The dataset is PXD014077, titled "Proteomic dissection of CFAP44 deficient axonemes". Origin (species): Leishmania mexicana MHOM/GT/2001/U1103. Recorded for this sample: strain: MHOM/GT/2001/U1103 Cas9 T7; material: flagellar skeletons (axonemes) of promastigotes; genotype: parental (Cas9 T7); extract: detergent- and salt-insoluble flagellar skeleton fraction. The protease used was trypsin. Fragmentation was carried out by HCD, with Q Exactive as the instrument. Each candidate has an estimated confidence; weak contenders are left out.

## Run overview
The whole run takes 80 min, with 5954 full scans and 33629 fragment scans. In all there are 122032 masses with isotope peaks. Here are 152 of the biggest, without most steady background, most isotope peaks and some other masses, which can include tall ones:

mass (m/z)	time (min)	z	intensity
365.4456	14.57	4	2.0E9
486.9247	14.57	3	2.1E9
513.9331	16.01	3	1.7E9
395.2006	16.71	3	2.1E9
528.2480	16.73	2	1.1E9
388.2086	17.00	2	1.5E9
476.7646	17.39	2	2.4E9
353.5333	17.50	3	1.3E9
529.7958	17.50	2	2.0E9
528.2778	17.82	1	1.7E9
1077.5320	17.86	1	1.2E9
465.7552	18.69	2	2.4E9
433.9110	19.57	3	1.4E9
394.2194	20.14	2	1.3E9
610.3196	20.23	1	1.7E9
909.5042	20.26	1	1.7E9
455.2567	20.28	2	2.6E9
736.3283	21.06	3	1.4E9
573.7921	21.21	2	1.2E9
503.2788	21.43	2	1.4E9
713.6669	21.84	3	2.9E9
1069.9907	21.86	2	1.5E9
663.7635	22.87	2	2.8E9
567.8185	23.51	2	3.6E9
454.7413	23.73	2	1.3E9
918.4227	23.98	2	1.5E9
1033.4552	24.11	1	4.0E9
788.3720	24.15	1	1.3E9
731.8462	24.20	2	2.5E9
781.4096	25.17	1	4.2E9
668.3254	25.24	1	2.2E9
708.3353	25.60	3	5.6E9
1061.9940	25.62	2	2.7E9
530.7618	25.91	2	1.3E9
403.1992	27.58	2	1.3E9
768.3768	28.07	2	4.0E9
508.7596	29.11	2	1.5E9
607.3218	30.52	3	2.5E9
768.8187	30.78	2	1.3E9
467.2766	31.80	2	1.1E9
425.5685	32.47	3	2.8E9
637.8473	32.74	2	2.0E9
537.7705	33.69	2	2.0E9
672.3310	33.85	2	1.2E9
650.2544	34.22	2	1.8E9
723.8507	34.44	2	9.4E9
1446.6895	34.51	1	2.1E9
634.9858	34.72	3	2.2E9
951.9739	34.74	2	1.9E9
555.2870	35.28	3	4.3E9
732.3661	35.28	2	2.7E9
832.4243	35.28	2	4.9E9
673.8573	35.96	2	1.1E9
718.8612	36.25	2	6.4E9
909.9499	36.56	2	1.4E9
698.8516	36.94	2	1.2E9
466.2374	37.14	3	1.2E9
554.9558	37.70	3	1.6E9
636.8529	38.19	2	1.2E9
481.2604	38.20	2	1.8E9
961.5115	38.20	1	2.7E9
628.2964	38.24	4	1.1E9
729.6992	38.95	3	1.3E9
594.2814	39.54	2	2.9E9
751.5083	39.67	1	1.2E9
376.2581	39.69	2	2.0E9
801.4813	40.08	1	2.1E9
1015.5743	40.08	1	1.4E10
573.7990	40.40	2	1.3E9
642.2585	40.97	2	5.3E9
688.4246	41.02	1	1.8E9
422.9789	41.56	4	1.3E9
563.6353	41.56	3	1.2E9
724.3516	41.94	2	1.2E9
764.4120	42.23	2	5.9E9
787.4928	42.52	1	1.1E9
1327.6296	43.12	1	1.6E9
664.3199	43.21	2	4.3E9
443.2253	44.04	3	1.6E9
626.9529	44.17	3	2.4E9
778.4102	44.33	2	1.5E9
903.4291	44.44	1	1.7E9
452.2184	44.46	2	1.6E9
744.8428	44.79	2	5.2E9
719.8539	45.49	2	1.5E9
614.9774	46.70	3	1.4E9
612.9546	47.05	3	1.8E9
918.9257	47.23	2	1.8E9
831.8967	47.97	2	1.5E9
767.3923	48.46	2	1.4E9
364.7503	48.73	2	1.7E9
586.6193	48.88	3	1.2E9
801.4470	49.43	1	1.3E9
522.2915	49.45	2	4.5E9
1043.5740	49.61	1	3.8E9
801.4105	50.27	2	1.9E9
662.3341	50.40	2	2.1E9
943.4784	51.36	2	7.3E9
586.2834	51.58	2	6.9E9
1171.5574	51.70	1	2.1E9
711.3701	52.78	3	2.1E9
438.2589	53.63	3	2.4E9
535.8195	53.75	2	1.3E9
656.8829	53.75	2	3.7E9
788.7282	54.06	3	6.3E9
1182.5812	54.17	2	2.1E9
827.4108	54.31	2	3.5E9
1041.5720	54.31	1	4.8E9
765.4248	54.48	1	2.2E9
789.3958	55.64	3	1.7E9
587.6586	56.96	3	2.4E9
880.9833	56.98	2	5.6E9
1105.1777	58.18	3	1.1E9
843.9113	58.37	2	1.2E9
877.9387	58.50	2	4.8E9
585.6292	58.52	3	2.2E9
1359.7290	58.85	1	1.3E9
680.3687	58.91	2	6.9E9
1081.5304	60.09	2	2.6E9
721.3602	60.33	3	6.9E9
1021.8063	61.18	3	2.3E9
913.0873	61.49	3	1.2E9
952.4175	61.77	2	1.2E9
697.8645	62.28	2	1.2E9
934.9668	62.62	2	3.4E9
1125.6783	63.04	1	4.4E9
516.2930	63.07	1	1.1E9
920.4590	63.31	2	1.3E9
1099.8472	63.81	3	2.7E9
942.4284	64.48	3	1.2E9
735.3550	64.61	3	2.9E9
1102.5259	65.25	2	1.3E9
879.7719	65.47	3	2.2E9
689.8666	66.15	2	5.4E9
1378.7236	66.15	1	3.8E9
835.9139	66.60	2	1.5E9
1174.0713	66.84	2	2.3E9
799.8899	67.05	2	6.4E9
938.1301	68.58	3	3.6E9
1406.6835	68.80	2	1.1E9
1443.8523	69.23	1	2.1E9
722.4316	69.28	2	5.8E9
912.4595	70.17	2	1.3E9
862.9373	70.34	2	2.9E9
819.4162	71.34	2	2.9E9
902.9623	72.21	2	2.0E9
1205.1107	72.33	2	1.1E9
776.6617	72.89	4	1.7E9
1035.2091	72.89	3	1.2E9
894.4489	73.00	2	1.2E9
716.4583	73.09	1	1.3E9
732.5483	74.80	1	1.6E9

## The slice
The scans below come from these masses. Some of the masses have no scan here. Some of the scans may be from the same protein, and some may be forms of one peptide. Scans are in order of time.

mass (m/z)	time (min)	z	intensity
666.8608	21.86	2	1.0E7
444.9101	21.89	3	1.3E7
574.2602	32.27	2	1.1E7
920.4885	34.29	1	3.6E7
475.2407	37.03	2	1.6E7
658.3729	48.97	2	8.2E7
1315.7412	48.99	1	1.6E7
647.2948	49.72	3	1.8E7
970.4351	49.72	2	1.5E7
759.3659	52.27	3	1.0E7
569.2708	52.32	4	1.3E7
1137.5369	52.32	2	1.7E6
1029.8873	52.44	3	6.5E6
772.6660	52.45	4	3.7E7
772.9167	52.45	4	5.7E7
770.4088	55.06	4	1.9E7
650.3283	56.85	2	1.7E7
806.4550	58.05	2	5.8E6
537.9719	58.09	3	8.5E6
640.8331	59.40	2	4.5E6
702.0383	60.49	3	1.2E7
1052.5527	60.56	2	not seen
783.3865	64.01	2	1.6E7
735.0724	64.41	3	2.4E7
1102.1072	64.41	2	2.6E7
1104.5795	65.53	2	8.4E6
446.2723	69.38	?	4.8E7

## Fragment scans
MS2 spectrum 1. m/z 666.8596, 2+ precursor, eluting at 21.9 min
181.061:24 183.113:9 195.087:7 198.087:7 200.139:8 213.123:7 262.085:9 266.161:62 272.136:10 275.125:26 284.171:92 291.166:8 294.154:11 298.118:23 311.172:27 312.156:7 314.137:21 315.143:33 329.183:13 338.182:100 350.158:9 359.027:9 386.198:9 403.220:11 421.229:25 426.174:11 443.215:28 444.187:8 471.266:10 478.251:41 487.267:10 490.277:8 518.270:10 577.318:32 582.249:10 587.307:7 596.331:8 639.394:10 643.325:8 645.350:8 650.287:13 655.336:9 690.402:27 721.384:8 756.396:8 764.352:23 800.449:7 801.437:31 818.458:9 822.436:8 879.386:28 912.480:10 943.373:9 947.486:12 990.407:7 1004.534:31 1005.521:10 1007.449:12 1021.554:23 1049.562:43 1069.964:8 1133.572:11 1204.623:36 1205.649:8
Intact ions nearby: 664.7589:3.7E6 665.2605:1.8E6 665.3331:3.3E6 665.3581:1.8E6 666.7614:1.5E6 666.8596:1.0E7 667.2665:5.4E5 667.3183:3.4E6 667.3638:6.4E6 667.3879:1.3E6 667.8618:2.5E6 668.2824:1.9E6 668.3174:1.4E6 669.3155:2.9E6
Match: KAEWQLVGHHK
Match confidence: near certain
From: Cilia- and flagella-associated protein 251 (LMXM_25_1600, E9AXP0)
Ion assignments: b2-NH3 at 183.113, GH internal at 195.087, b2 at 200.139, y2-H2O at 266.161, HH internal at 275.125, y2 at 284.171, VGH internal at 294.154, b3-H2O at 311.172, b3-NH3 at 312.156, WQ internal at 315.143, b3 at 329.183, y3-H2O at 403.220, y3 at 421.229, EWQ-H2O internal at 426.174, EWQ internal at 444.187, y4 at 478.251, y5 at 577.318, b5 at 643.325, y6 at 690.402, b6 at 756.396, y7-NH3 at 801.437, y7 at 818.458, b8 at 912.480, y8 at 1004.534, a9 at 1021.554, b9 at 1049.562, y9 at 1133.572, y10 at 1204.623

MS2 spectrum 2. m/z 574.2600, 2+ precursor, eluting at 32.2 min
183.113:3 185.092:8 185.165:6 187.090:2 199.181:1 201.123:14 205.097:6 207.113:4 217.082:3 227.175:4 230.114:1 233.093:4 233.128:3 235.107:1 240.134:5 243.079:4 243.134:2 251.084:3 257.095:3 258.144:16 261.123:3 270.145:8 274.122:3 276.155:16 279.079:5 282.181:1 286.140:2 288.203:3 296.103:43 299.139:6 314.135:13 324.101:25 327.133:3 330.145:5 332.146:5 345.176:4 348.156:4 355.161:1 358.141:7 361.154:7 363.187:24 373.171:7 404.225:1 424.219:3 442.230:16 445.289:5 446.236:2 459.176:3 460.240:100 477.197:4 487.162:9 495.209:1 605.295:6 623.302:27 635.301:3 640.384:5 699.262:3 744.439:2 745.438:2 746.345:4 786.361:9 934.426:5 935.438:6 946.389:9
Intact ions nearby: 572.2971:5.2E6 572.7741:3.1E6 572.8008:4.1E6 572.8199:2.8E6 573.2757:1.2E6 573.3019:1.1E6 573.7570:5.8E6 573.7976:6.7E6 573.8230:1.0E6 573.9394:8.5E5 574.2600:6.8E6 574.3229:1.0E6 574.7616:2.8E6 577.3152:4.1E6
Match: SLC(cam)YYPSEK as its M+1 isotope
Match confidence: near certain
From: Cilia- and flagella-associated protein 251 (LMXM_25_1600, E9AXP0)
Ion assignments: b2-H2O at 183.113, PS internal at 185.092, b2 at 201.123, SE internal at 217.082, YP-CO internal at 233.128, y2-H2O at 258.144, YP internal at 261.123, LC(cam) internal at 274.122, y2 at 276.155, YY-CO internal at 299.139, PSE internal at 314.135, C(cam)Y internal at 324.101, YY internal at 327.133, YPS-H2O internal at 330.145, y3-H2O at 345.176, YPS internal at 348.156, b3 at 361.154, y3 at 363.187, y4-H2O at 442.230, y4 at 460.240, YPSE internal at 477.197, C(cam)YY internal at 487.162, y5-H2O at 605.295, y5 at 623.302, y6 at 786.361, y7 at 946.389

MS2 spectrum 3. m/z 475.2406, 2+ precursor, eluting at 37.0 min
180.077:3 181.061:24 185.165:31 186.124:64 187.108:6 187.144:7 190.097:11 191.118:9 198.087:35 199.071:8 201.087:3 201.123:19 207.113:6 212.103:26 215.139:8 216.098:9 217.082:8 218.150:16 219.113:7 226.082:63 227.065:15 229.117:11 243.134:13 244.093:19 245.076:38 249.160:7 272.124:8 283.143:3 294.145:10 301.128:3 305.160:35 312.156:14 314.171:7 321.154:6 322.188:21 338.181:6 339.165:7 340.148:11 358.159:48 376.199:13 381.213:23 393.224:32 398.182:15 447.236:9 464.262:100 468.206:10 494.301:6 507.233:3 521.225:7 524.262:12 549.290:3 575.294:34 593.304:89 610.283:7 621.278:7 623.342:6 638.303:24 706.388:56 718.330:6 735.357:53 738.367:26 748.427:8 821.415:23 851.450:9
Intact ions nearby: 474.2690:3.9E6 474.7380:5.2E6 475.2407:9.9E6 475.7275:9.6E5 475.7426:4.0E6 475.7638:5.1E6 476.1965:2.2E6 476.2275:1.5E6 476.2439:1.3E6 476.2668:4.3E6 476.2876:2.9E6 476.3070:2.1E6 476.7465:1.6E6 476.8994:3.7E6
Match: QDIEAAFR
Match confidence: near certain
From: Cilia- and flagella-associated protein 251 (LMXM_25_1600, E9AXP0)
Ion assignments: AF-CO internal at 191.118, EA internal at 201.087, DI-CO internal at 201.123, IE-CO internal at 215.139, a2 at 216.098, AF internal at 219.113, b2-H2O at 226.082, b2-NH3 at 227.065, DI internal at 229.117, IE internal at 243.134, b2 at 244.093, EAA internal at 272.124, y2-NH3 at 305.160, IEA internal at 314.171, y2 at 322.188, b3-H2O at 339.165, b3-NH3 at 340.148, DIE internal at 358.159, y3-NH3 at 376.199, y3 at 393.224, y4-NH3 at 447.236, y4 at 464.262, b4-H2O at 468.206, y5-H2O at 575.294, y5 at 593.304, b6-H2O at 610.283, y6 at 706.388, y7 at 821.415
Likely co-fragmented peptide: VLDELYAK (2+), giving y2 at 218.150, y3 at 381.213, y4 at 494.301, y5 at 623.342, y6 at 738.367, y7 at 851.450

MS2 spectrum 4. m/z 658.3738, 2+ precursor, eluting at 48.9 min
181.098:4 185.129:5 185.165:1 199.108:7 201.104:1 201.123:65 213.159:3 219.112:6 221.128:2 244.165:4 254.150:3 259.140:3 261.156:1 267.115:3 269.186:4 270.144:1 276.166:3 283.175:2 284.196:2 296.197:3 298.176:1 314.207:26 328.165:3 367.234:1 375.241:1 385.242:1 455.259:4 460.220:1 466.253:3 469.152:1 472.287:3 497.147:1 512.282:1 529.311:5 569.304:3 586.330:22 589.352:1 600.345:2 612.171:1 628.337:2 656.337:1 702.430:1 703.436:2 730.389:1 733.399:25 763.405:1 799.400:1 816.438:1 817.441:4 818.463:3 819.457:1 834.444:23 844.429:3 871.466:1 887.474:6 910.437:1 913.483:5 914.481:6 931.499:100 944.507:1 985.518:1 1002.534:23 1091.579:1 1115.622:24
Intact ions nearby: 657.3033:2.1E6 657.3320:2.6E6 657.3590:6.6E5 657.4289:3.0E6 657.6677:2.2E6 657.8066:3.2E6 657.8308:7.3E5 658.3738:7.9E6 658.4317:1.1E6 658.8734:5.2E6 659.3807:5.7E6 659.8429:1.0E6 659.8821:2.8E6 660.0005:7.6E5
Match: TVLAPTFGGPVTR
Match confidence: near certain
From: Cilia- and flagella-associated protein 251 (LMXM_25_1600, E9AXP0)
Ion assignments: PT-H2O internal at 181.098, LA internal at 185.129, VL-CO internal at 185.165, PT internal at 199.108, b2 at 201.123, VL internal at 213.159, GPV internal at 254.150, y2-NH3 at 259.140, APT internal at 270.144, y2 at 276.166, VLA internal at 284.196, b3-H2O at 296.197, PVT internal at 298.176, b3 at 314.207, b4-H2O at 367.234, b4 at 385.242, y4-NH3 at 455.259, PTFGG internal at 460.220, y9^2 at 466.253, y4 at 472.287, y5-NH3 at 512.282, y5 at 529.311, y6-NH3 at 569.304, y6 at 586.330, y7 at 733.399, y8-H2O at 816.438, y8 at 834.444, y9-H2O at 913.483, y9 at 931.499, y10-NH3 at 985.518, y10 at 1002.534, y11 at 1115.622

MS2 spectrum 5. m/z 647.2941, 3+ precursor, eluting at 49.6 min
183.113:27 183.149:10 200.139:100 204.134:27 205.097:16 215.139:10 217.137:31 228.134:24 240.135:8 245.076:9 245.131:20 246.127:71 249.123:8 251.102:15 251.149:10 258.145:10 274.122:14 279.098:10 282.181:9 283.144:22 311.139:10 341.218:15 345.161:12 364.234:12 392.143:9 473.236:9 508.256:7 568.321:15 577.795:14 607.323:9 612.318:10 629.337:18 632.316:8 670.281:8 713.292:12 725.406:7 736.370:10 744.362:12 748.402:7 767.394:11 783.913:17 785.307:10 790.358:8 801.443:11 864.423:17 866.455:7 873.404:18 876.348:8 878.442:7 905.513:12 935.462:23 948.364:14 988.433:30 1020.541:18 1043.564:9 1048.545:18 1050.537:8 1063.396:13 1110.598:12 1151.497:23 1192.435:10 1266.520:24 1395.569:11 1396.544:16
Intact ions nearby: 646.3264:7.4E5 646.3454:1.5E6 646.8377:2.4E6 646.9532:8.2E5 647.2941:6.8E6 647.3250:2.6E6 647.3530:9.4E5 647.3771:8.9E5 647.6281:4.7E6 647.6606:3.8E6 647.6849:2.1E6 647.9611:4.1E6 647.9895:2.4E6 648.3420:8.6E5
Match: NLLGFEDYDEDRGPDGK
Match confidence: near certain
From: Cilia- and flagella-associated protein 251 (LMXM_25_1600, E9AXP0)
Ion assignments: a2 at 200.139, y2 at 204.134, b2 at 228.134, b3 at 341.218, FED internal at 392.143, y5 at 473.236, y6 at 629.337, y7 at 744.362, y8 at 873.404, y9 at 988.433, y10 at 1151.497, y11 at 1266.520, y12 at 1395.569

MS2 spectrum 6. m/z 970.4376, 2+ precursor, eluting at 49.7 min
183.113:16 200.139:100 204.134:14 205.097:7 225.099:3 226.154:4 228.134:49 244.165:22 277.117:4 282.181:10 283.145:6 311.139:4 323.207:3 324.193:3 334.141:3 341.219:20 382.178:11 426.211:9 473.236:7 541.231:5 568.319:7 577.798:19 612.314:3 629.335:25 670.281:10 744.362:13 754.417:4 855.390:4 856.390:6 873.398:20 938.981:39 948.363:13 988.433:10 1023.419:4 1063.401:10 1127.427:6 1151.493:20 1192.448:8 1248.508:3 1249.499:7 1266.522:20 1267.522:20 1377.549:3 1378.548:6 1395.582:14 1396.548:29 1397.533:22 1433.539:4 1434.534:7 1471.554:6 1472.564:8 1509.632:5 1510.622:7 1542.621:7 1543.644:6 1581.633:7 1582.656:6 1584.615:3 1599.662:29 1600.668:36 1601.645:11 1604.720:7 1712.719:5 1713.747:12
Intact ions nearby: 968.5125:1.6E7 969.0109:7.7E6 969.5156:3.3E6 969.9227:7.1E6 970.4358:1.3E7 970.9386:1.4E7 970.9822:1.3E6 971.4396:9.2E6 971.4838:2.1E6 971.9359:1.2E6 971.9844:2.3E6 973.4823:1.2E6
The same neutral mass as scan 5, in a different charge state and at about the same time. Recurring here: scan 5's y2, y5, y6, y7, y8, y9, y10 and y11.
Match: NLLGFEDYDEDRGPDGK
Match confidence: near certain
From: Cilia- and flagella-associated protein 251 (LMXM_25_1600, E9AXP0)
Ion assignments: a2 at 200.139, y2 at 204.134, GF internal at 205.097, b2 at 228.134, FE internal at 277.117, b3-H2O at 323.207, b3-NH3 at 324.193, GFE internal at 334.141, b3 at 341.219, DRGP internal at 426.211, y5 at 473.236, y6-NH3 at 612.314, y6 at 629.335, y7 at 744.362, y8-H2O at 855.390, y8 at 873.398, y9 at 988.433, y10 at 1151.493, y11-H2O at 1248.508, y11-NH3 at 1249.499, y11 at 1266.522, y11 isotope at 1267.522, y12-H2O at 1377.549, y12-NH3 at 1378.548, y13 at 1542.621, y14-H2O at 1581.633, y14 at 1599.662, y14 isotope at 1600.668, y15 at 1712.719

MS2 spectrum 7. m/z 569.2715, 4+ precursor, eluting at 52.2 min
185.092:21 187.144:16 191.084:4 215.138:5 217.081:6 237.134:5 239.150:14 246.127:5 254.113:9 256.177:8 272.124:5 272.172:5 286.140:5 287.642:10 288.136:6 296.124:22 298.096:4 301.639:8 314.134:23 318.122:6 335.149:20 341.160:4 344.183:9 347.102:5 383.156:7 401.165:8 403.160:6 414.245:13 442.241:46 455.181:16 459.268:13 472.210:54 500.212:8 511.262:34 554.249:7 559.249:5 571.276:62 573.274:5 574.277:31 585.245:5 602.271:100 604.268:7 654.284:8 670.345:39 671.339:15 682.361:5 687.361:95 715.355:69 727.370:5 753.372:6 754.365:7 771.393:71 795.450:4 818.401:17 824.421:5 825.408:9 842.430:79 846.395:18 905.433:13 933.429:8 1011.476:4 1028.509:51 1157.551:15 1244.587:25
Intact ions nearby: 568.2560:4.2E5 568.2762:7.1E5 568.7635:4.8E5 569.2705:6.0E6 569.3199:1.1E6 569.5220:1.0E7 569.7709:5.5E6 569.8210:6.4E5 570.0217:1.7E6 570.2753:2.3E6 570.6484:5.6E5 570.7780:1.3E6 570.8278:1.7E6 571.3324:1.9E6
Match: VRGEC(cam)IMSPSEWATVVHC(cam)R
Match confidence: near certain
From: Cilia- and flagella-associated protein 251 (LMXM_25_1600, E9AXP0)
Ion assignments: SP internal at 185.092, SE internal at 217.081, VH internal at 237.134, b2-NH3 at 239.150, SPS-H2O internal at 254.113, b2 at 256.177, SPS internal at 272.124, y4^2 at 286.140, PSE-H2O internal at 296.124, HC(cam) internal at 298.096, b5^2 at 301.639, PSE internal at 314.134, y2-NH3 at 318.122, y2 at 335.149, GEC(cam) internal at 347.102, SPSE internal at 401.165, SEW internal at 403.160, a4 at 414.245, b4 at 442.241, y3-NH3 at 455.181, y3 at 472.210, PSEW internal at 500.212, y4-NH3 at 554.249, y4 at 571.276, a5 at 574.277, b5-NH3 at 585.245, b5 at 602.271, y5 at 670.345, a6 at 687.361, b6 at 715.355, y6-NH3 at 754.365, y6 at 771.393, a7 at 818.401, y7-H2O at 824.421, y7-NH3 at 825.408, y7 at 842.430, b7 at 846.395, a8 at 905.433, b8 at 933.429, y8-NH3 at 1011.476, y8 at 1028.509, y9 at 1157.551, y10 at 1244.587

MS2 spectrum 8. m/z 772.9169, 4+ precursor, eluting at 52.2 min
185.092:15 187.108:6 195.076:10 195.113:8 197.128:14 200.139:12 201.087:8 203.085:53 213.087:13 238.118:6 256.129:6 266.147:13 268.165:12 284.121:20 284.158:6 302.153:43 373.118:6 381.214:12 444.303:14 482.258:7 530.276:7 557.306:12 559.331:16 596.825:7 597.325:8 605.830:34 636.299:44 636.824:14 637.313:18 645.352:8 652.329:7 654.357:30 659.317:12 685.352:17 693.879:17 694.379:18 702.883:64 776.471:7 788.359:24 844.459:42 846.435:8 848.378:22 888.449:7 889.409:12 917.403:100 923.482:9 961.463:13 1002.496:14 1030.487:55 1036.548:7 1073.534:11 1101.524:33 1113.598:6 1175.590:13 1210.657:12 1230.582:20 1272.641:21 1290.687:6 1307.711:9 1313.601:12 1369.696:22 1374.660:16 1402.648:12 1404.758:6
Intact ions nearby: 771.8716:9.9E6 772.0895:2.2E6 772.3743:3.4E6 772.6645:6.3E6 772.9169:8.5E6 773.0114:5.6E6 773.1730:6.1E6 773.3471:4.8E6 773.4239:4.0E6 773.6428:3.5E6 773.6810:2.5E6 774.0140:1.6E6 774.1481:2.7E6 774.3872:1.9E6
Match: MAVVPVAKPPVSPASSLSPPPSHC(cam)LVYATK as its M+1 isotope
Match confidence: toss-up
From: Cilia- and flagella-associated protein 251 (LMXM_25_1600, E9AXP0), if the peptide is right
Ion assignments: b2 at 203.085, b3 at 302.153, y4 at 482.258, y11^2 at 636.824, y12^2 at 685.352, y10 at 1175.590, y11 at 1272.641, y12 at 1369.696

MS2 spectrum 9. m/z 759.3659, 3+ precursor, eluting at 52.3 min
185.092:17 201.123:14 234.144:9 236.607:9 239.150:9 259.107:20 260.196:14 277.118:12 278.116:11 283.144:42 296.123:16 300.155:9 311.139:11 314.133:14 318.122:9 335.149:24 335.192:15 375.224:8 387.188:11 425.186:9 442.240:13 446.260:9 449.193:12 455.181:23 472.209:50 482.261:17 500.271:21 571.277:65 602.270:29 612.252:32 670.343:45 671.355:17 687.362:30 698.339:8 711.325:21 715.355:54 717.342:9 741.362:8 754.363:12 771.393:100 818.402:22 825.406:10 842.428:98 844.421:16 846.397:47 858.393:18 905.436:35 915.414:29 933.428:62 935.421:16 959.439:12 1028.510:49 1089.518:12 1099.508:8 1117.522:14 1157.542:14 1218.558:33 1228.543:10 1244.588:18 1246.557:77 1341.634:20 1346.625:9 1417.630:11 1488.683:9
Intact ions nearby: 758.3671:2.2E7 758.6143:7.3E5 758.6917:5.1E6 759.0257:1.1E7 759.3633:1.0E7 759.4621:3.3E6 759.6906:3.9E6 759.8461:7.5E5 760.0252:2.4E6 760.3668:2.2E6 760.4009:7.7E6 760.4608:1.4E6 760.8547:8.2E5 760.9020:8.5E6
Match: VRGEC(cam)IMSPSEWATVVHC(cam)R as its M+2 isotope
Match confidence: very likely
From: Cilia- and flagella-associated protein 251 (LMXM_25_1600, E9AXP0)
Ion assignments: SP internal at 185.092, TV internal at 201.123, y3^2 at 236.607, b2-NH3 at 239.150, PSE-H2O internal at 296.123, PSE internal at 314.133, y2-NH3 at 318.122, y2 at 335.149, b4 at 442.240, y3-NH3 at 455.181, y3 at 472.209, y4 at 571.277, b5 at 602.270, y5 at 670.343, a6 at 687.362, b6 at 715.355, y6-NH3 at 754.363, y6 at 771.393, a7 at 818.402, y7-NH3 at 825.406, y7 at 842.428, b7 at 846.397, a8 at 905.436, b8-H2O at 915.414, b8 at 933.428, y8 at 1028.510, a10 at 1089.518, b10-H2O at 1099.508, b10 at 1117.522, y9 at 1157.542, a11 at 1218.558, b11-H2O at 1228.543, y10 at 1244.588, b11 at 1246.557, y11 at 1341.634

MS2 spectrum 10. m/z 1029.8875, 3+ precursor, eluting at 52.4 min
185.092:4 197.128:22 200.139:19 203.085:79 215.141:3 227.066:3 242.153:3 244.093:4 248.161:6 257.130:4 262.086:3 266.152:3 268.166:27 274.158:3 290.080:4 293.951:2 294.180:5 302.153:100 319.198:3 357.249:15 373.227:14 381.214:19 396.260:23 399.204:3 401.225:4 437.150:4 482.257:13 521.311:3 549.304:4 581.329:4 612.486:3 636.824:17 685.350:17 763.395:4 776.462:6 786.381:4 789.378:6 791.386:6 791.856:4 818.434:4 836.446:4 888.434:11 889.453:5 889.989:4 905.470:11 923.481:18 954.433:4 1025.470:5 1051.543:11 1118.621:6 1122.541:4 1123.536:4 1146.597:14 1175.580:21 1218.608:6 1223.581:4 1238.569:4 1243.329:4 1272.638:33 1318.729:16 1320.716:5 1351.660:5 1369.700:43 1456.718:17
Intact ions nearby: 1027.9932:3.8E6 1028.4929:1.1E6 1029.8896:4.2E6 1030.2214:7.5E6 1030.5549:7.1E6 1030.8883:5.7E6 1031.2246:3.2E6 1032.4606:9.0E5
Match: MAVVPVAKPPVSPASSLSPPPSHC(cam)LVYATK
Match confidence: very likely
From: Cilia- and flagella-associated protein 251 (LMXM_25_1600, E9AXP0)
Ion assignments: SP internal at 185.092, VP internal at 197.128, AK internal at 200.139, b2 at 203.085, y2 at 248.161, PVA internal at 268.166, a3 at 274.158, PPV internal at 294.180, b3 at 302.153, y3 at 319.198, a4 at 373.227, PPVS internal at 381.214, PVAK internal at 396.260, b4 at 401.225, y4 at 482.257, PPVSPA internal at 549.304, y5 at 581.329, y11^2 at 636.824, y12^2 at 685.350, y22^2 at 1146.597, y10 at 1175.580, y11 at 1272.638, y12 at 1369.700, y13 at 1456.718

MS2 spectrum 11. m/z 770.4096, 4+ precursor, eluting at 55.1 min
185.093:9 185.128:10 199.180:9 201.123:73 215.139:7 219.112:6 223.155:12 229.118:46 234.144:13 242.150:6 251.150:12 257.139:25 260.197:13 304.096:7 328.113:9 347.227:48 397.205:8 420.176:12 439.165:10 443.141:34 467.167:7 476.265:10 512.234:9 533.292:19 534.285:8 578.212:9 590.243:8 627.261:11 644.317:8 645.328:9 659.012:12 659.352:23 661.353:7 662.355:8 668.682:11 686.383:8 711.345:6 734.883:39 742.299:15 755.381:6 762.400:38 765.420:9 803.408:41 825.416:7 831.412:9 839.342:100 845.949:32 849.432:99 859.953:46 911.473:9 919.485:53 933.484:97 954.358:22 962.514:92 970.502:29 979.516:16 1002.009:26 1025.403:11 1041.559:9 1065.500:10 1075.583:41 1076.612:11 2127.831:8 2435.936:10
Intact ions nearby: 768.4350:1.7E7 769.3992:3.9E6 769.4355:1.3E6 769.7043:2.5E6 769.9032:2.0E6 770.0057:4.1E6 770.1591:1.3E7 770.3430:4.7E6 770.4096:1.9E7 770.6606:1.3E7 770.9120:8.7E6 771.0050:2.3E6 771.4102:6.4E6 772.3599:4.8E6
Match: ALGADRVTGEINRDHLFHLLSTQGESLK as its M+1 isotope
Match confidence: near certain
From: Cilia- and flagella-associated protein 251 (LMXM_25_1600, E9AXP0)
Ion assignments: b2 at 185.128, VT internal at 201.123, HL-CO internal at 223.155, b3 at 242.150, HL internal at 251.150, y2 at 260.197, y3 at 347.227, y4 at 476.265, y5 at 533.292, y6-NH3 at 644.317, y6 at 661.353, y6 isotope at 662.355, b14^2 at 734.883, y7 at 762.400, b15^2 at 803.408, y8-H2O at 831.412, y8 at 849.432, b16^2 at 859.953, b17^2 at 933.484, y9 at 962.514, b10 at 970.502, b18^2 at 1002.009

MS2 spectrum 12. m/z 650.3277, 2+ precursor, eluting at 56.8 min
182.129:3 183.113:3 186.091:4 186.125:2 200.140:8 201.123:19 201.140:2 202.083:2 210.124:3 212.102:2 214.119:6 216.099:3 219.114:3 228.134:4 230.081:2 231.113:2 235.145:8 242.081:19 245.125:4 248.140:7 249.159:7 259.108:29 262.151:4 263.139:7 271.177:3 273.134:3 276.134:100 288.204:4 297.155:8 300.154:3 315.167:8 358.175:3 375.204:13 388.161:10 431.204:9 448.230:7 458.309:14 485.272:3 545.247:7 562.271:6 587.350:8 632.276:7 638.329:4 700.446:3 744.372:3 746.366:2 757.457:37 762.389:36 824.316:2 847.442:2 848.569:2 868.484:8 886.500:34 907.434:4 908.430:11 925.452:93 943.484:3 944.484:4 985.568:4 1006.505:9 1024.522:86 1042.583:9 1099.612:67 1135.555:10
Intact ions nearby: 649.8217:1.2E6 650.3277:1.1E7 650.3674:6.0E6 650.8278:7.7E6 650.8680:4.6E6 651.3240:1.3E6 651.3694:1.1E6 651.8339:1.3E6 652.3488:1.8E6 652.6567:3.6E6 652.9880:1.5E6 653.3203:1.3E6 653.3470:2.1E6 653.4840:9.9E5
Match: FQVYLSNWSR
Match confidence: near certain
From: Cilia- and flagella-associated protein 251 (LMXM_25_1600, E9AXP0)
Ion assignments: LS-H2O internal at 183.113, QV-CO internal at 200.140, LS internal at 201.123, SN internal at 202.083, QV internal at 228.134, VY-CO internal at 235.145, y2-NH3 at 245.125, a2 at 248.140, b2-NH3 at 259.108, y2 at 262.151, VY internal at 263.139, b2 at 276.134, LSN-H2O internal at 297.155, LSN internal at 315.167, b3-NH3 at 358.175, b3 at 375.204, SNW internal at 388.161, y3-NH3 at 431.204, y3 at 448.230, y4-NH3 at 545.247, y4 at 562.271, y5-NH3 at 632.276, y6-H2O at 744.372, y6 at 762.389, y7-H2O at 907.434, y7-NH3 at 908.430, y7 at 925.452, y8-H2O at 1006.505, y8 at 1024.522, y9-NH3 at 1135.555

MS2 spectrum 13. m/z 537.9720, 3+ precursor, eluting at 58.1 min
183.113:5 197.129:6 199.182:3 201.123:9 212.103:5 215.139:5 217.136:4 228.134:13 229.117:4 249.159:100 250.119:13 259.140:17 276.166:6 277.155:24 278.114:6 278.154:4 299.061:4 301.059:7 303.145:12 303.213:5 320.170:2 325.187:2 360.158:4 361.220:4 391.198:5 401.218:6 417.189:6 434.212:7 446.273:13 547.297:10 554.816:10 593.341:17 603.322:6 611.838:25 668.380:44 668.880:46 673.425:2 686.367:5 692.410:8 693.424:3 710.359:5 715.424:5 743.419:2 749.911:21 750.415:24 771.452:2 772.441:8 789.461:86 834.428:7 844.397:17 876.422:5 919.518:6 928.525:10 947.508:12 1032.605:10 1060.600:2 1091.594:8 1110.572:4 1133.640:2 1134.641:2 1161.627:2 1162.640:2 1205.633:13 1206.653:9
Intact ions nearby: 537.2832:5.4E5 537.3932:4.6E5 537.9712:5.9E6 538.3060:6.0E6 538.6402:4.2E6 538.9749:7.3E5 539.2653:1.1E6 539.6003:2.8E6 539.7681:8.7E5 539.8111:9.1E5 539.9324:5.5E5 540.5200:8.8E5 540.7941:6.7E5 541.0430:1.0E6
Match: LYINYRPVFGITR
Match confidence: near certain
From: Cilia- and flagella-associated protein 251 (LMXM_25_1600, E9AXP0)
Ion assignments: PV internal at 197.129, IT internal at 215.139, IN internal at 228.134, a2 at 249.159, NY-CO internal at 250.119, y2 at 276.166, b2 at 277.155, NY internal at 278.114, YR internal at 320.170, YIN internal at 391.198, PVFG internal at 401.218, NYR internal at 434.212, y4 at 446.273, INYR internal at 547.297, y9^2 at 554.816, y5 at 593.341, b10-H2O^2 at 603.322, y10^2 at 611.838, y11^2 at 668.380, b11^2 at 668.880, y6 at 692.410, y12^2 at 749.911, y12^2 isotope at 750.415, y7-H2O at 771.452, y7-NH3 at 772.441, y7 at 789.461, y9-NH3 at 1091.594

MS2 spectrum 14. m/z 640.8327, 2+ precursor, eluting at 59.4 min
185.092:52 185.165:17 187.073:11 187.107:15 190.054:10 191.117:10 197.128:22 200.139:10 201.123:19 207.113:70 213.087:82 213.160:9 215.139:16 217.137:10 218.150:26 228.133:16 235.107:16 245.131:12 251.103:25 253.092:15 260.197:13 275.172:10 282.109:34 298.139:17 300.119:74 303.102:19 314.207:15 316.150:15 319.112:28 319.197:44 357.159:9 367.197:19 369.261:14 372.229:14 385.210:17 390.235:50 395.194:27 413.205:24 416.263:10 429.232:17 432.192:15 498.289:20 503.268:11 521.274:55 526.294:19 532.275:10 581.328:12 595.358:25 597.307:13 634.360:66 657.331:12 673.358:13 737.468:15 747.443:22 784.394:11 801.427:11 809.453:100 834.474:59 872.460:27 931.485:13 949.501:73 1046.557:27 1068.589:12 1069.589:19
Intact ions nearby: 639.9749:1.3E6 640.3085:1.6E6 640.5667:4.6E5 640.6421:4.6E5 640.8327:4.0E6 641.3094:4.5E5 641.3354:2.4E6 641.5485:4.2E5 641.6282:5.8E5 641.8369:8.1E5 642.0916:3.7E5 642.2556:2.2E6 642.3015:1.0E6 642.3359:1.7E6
Match: FSPDSLLMATAK
Match confidence: near certain
From: Cilia- and flagella-associated protein 251 (LMXM_25_1600, E9AXP0)
Ion assignments: y2-H2O at 200.139, y2-NH3 at 201.123, a2 at 207.113, y2 at 218.150, b2 at 235.107, SPD-H2O internal at 282.109, DSL-H2O internal at 298.139, SPD internal at 300.119, SLL internal at 314.207, DSL internal at 316.150, y3 at 319.197, y4 at 390.235, PDSL internal at 413.205, DSLL internal at 429.232, y5-H2O at 503.268, y5 at 521.274, y6 at 634.360, PDSLLM internal at 657.331, y7 at 747.443, y8 at 834.474, y9-H2O at 931.485, y9 at 949.501, y10 at 1046.557

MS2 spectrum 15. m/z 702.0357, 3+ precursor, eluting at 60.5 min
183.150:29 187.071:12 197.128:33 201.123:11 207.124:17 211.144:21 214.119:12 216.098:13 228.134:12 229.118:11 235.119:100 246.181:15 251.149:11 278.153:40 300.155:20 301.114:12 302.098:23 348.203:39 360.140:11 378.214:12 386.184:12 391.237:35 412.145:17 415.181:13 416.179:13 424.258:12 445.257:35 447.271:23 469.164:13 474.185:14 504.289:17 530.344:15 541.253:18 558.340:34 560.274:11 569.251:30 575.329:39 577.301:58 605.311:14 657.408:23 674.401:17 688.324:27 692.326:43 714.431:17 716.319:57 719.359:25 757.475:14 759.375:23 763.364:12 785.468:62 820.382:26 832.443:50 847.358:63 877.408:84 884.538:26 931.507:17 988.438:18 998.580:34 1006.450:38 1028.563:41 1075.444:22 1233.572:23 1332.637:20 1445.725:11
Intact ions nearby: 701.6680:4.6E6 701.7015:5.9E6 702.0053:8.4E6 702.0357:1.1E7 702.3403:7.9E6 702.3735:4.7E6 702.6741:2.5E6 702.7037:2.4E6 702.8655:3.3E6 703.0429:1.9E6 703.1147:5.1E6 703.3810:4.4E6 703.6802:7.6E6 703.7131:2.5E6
Match: GGVPLPHLVGAVEGGADGELMK as its M+1 isotope
Match confidence: near certain
From: Cilia- and flagella-associated protein 251 (LMXM_25_1600, E9AXP0)
Ion assignments: b3 at 214.119, VGA internal at 228.134, y2 at 278.153, AVE internal at 300.155, GGAD internal at 301.114, DGE internal at 302.098, LPH internal at 348.203, y3 at 391.237, DGEL internal at 415.181, b5 at 424.258, PLPH internal at 445.257, PHLV internal at 447.271, PHLVG internal at 504.289, PLPHL internal at 558.340, y5-NH3 at 560.274, PHLVGA internal at 575.329, y5 at 577.301, PLPHLV internal at 657.408, y6 at 692.326, y7 at 763.364, y8 at 820.382, y9 at 877.408, y10-H2O at 988.438, b11 at 998.580, y10 at 1006.450, y13 at 1233.572, y14 at 1332.637, y15 at 1445.725

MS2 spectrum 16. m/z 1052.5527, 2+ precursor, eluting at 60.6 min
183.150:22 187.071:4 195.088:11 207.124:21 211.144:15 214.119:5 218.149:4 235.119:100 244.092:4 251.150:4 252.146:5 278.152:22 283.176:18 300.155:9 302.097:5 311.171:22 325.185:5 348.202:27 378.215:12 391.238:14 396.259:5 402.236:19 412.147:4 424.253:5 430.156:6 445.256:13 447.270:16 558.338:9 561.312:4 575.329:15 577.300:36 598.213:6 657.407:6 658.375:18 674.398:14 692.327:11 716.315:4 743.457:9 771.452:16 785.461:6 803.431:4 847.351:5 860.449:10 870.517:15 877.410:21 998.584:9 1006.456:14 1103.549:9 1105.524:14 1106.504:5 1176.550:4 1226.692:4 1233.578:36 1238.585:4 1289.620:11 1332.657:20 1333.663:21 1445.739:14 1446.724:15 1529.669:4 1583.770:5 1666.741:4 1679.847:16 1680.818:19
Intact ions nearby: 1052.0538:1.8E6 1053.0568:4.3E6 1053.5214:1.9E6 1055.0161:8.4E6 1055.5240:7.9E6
Match: GGVPLPHLVGAVEGGADGELMK as its M+1 isotope
Match confidence: near certain
From: Cilia- and flagella-associated protein 251 (LMXM_25_1600, E9AXP0)
Ion assignments: b3 at 214.119, EGG internal at 244.092, y2 at 278.152, a4 at 283.176, AVE internal at 300.155, DGE internal at 302.097, b4 at 311.171, LPH internal at 348.202, y3 at 391.238, a5 at 396.259, b5 at 424.253, PLPH internal at 445.256, PHLV internal at 447.270, PLPHL internal at 558.338, PHLVGA internal at 575.329, y5 at 577.300, PLPHLV internal at 657.407, b7 at 658.375, y6 at 692.327, a8 at 743.457, b8 at 771.452, b9 at 870.517, y9 at 877.410, b11 at 998.584, y10 at 1006.456, y11 at 1105.524, y12 at 1176.550, b13 at 1226.692, y13 at 1233.578, y14 at 1332.657, y14 isotope at 1333.663, y15 at 1445.739, y17 at 1679.847

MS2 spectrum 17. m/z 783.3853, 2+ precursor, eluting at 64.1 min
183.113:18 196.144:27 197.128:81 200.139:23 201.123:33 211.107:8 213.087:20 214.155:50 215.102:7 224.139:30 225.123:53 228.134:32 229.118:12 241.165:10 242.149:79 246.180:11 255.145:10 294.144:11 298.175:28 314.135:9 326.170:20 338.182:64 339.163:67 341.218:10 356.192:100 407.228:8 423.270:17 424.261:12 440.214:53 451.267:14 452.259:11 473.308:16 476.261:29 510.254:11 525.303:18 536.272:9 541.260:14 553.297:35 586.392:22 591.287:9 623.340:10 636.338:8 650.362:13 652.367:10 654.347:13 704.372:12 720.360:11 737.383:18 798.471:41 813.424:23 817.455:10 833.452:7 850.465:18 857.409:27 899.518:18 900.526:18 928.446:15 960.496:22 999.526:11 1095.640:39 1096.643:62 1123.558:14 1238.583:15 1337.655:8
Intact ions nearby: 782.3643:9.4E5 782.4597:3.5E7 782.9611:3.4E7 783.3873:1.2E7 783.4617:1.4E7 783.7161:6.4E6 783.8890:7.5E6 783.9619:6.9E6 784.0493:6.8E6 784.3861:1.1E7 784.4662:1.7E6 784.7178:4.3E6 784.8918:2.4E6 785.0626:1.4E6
Match: EVVDYFYYAQIR
Match confidence: very likely
From: Cilia- and flagella-associated protein 251 (LMXM_25_1600, E9AXP0)
Ion assignments: a2 at 201.123, b2-H2O at 211.107, b2 at 229.118, y5 at 650.362, y6 at 813.424, y7 at 960.496, y8 at 1123.558, y9 at 1238.583, y10 at 1337.655
Likely co-fragmented peptide: QLNIPVTPDLNIVK (2+), giving b2 at 242.149, y2 at 246.180, b3 at 356.192, y4 at 473.308, y5 at 586.392, y7 at 798.471, y8 at 899.518, y10 at 1095.640

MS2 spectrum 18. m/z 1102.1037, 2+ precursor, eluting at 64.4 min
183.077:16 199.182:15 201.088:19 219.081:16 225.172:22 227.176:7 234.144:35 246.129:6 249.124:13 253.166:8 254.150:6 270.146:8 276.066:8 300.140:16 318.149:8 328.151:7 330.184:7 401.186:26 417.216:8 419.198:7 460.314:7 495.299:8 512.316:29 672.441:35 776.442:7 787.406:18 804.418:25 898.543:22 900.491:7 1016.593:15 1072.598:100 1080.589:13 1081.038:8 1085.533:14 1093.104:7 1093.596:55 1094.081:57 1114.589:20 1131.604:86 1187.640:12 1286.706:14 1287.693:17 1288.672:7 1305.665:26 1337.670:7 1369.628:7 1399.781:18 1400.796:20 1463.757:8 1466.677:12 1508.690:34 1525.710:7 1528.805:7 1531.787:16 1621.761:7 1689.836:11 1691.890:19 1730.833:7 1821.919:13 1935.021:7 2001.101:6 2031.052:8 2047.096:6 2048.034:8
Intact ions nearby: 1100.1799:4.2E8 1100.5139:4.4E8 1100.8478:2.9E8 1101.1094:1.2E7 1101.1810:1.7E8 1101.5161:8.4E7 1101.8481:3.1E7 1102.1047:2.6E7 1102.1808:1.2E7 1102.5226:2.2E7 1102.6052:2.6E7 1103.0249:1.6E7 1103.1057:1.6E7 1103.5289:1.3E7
Match: RLIEYELVDSSPETGLLLR
Match confidence: near certain
From: Cilia- and flagella-associated protein 251 (LMXM_25_1600, E9AXP0)
Ion assignments: LI-CO internal at 199.182, LI internal at 227.176, b2-NH3 at 253.166, PET internal at 328.151, b4-NH3 at 495.299, b4 at 512.316, y6 at 672.441, b6-NH3 at 787.406, b6 at 804.418, y8 at 898.543, b7-NH3 at 900.491, b8 at 1016.593, y10 at 1072.598, p-H2O^2 at 1093.104, p-NH3^2 at 1093.596, b9-NH3 at 1114.589, b9 at 1131.604, y11 at 1187.640, y12 at 1286.706, b11 at 1305.665, y13 at 1399.781, y13 isotope at 1400.796, y14 at 1528.805, b13 at 1531.787, b15 at 1689.836, y15 at 1691.890, y18 at 2047.096
Likely co-fragmented peptide: MSVTFIGNNTC(cam)IQEMFRR (2+), giving b2 at 219.081, b3 at 318.149, b4 at 419.198, b13 at 1466.677, y12 at 1525.710

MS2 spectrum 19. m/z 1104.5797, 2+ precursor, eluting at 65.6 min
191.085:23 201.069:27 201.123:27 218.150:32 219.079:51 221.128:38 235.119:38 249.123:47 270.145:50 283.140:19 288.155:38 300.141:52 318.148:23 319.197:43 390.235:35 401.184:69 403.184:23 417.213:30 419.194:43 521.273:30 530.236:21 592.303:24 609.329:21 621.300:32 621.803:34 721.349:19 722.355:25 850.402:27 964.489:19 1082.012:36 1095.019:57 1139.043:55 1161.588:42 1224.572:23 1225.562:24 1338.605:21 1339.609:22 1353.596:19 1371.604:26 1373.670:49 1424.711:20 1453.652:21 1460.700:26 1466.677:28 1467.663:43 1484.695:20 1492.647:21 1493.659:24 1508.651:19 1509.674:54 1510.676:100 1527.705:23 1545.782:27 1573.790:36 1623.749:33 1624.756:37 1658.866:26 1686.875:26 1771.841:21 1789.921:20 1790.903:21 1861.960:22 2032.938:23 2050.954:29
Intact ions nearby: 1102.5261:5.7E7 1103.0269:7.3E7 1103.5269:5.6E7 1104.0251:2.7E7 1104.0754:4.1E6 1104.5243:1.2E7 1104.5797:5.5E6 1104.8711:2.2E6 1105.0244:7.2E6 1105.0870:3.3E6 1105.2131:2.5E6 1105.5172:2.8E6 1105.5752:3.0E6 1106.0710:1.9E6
Match: AAASVEEIRFSPDSLLMATAK as its M+1 isotope
Match confidence: very likely
From: Cilia- and flagella-associated protein 251 (LMXM_25_1600, E9AXP0)
Ion assignments: y2-NH3 at 201.123, y2 at 218.150, b4-H2O at 283.140, y3 at 319.197, y4 at 390.235, y5 at 521.273, b11 at 1161.588, b13 at 1373.670, b14 at 1460.700, a15 at 1545.782, b15 at 1573.790, a16 at 1658.866, b16 at 1686.875, y16-H2O at 1789.921, y16-NH3 at 1790.903

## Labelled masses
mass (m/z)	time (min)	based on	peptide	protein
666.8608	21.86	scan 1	KAEWQLVGHHK	Cilia- and flagella-associated protein 251 (E9AXP0)
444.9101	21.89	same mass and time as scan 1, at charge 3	KAEWQLVGHHK	Cilia- and flagella-associated protein 251 (E9AXP0)
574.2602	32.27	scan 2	SLC(cam)YYPSEK as its M+1 isotope	Cilia- and flagella-associated protein 251 (E9AXP0)
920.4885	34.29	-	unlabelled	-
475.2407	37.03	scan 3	QDIEAAFR	Cilia- and flagella-associated protein 251 (E9AXP0)
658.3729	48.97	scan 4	TVLAPTFGGPVTR	Cilia- and flagella-associated protein 251 (E9AXP0)
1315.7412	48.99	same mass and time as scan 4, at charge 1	TVLAPTFGGPVTR	Cilia- and flagella-associated protein 251 (E9AXP0)
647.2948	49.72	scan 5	NLLGFEDYDEDRGPDGK	Cilia- and flagella-associated protein 251 (E9AXP0)
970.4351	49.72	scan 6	NLLGFEDYDEDRGPDGK	Cilia- and flagella-associated protein 251 (E9AXP0)
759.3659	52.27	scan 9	VRGEC(cam)IMSPSEWATVVHC(cam)R as its M+2 isotope	Cilia- and flagella-associated protein 251 (E9AXP0)
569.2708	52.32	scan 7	VRGEC(cam)IMSPSEWATVVHC(cam)R	Cilia- and flagella-associated protein 251 (E9AXP0)
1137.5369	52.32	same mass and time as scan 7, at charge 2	VRGEC(cam)IMSPSEWATVVHC(cam)R	Cilia- and flagella-associated protein 251 (E9AXP0)
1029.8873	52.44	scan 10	MAVVPVAKPPVSPASSLSPPPSHC(cam)LVYATK	Cilia- and flagella-associated protein 251 (E9AXP0)
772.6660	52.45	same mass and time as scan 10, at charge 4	MAVVPVAKPPVSPASSLSPPPSHC(cam)LVYATK	Cilia- and flagella-associated protein 251 (E9AXP0)
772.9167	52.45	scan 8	MAVVPVAKPPVSPASSLSPPPSHC(cam)LVYATK as its M+1 isotope (uncertain)	Cilia- and flagella-associated protein 251 (E9AXP0), if the peptide is right
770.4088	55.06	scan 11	ALGADRVTGEINRDHLFHLLSTQGESLK as its M+1 isotope	Cilia- and flagella-associated protein 251 (E9AXP0)
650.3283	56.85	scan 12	FQVYLSNWSR	Cilia- and flagella-associated protein 251 (E9AXP0)
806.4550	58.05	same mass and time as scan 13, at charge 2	LYINYRPVFGITR	Cilia- and flagella-associated protein 251 (E9AXP0)
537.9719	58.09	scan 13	LYINYRPVFGITR	Cilia- and flagella-associated protein 251 (E9AXP0)
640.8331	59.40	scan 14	FSPDSLLMATAK	Cilia- and flagella-associated protein 251 (E9AXP0)
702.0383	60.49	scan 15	GGVPLPHLVGAVEGGADGELMK as its M+1 isotope	Cilia- and flagella-associated protein 251 (E9AXP0)
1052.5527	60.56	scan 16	GGVPLPHLVGAVEGGADGELMK as its M+1 isotope	Cilia- and flagella-associated protein 251 (E9AXP0)
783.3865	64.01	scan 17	EVVDYFYYAQIR	Cilia- and flagella-associated protein 251 (E9AXP0)
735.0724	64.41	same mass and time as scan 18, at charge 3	RLIEYELVDSSPETGLLLR	Cilia- and flagella-associated protein 251 (E9AXP0)
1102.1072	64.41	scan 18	RLIEYELVDSSPETGLLLR	Cilia- and flagella-associated protein 251 (E9AXP0)
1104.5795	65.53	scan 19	AAASVEEIRFSPDSLLMATAK as its M+1 isotope	Cilia- and flagella-associated protein 251 (E9AXP0)
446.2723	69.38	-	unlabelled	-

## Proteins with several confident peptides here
- Scans 1, 2, 3, 4, 5, 6, 7, 9, 10, 11, 12, 13, 14, 15, 16, 17, 18 and 19: 15 peptides of Cilia- and flagella-associated protein 251 (LMXM_25_1600, E9AXP0). These scans cover residues 616-636, 655-665, 697-715, 804-813, 818-860, 915-933, 936-969, 996-1004, 1042-1090 and 1123-1139 of its 1171 residues. Scan 8 may belong here too.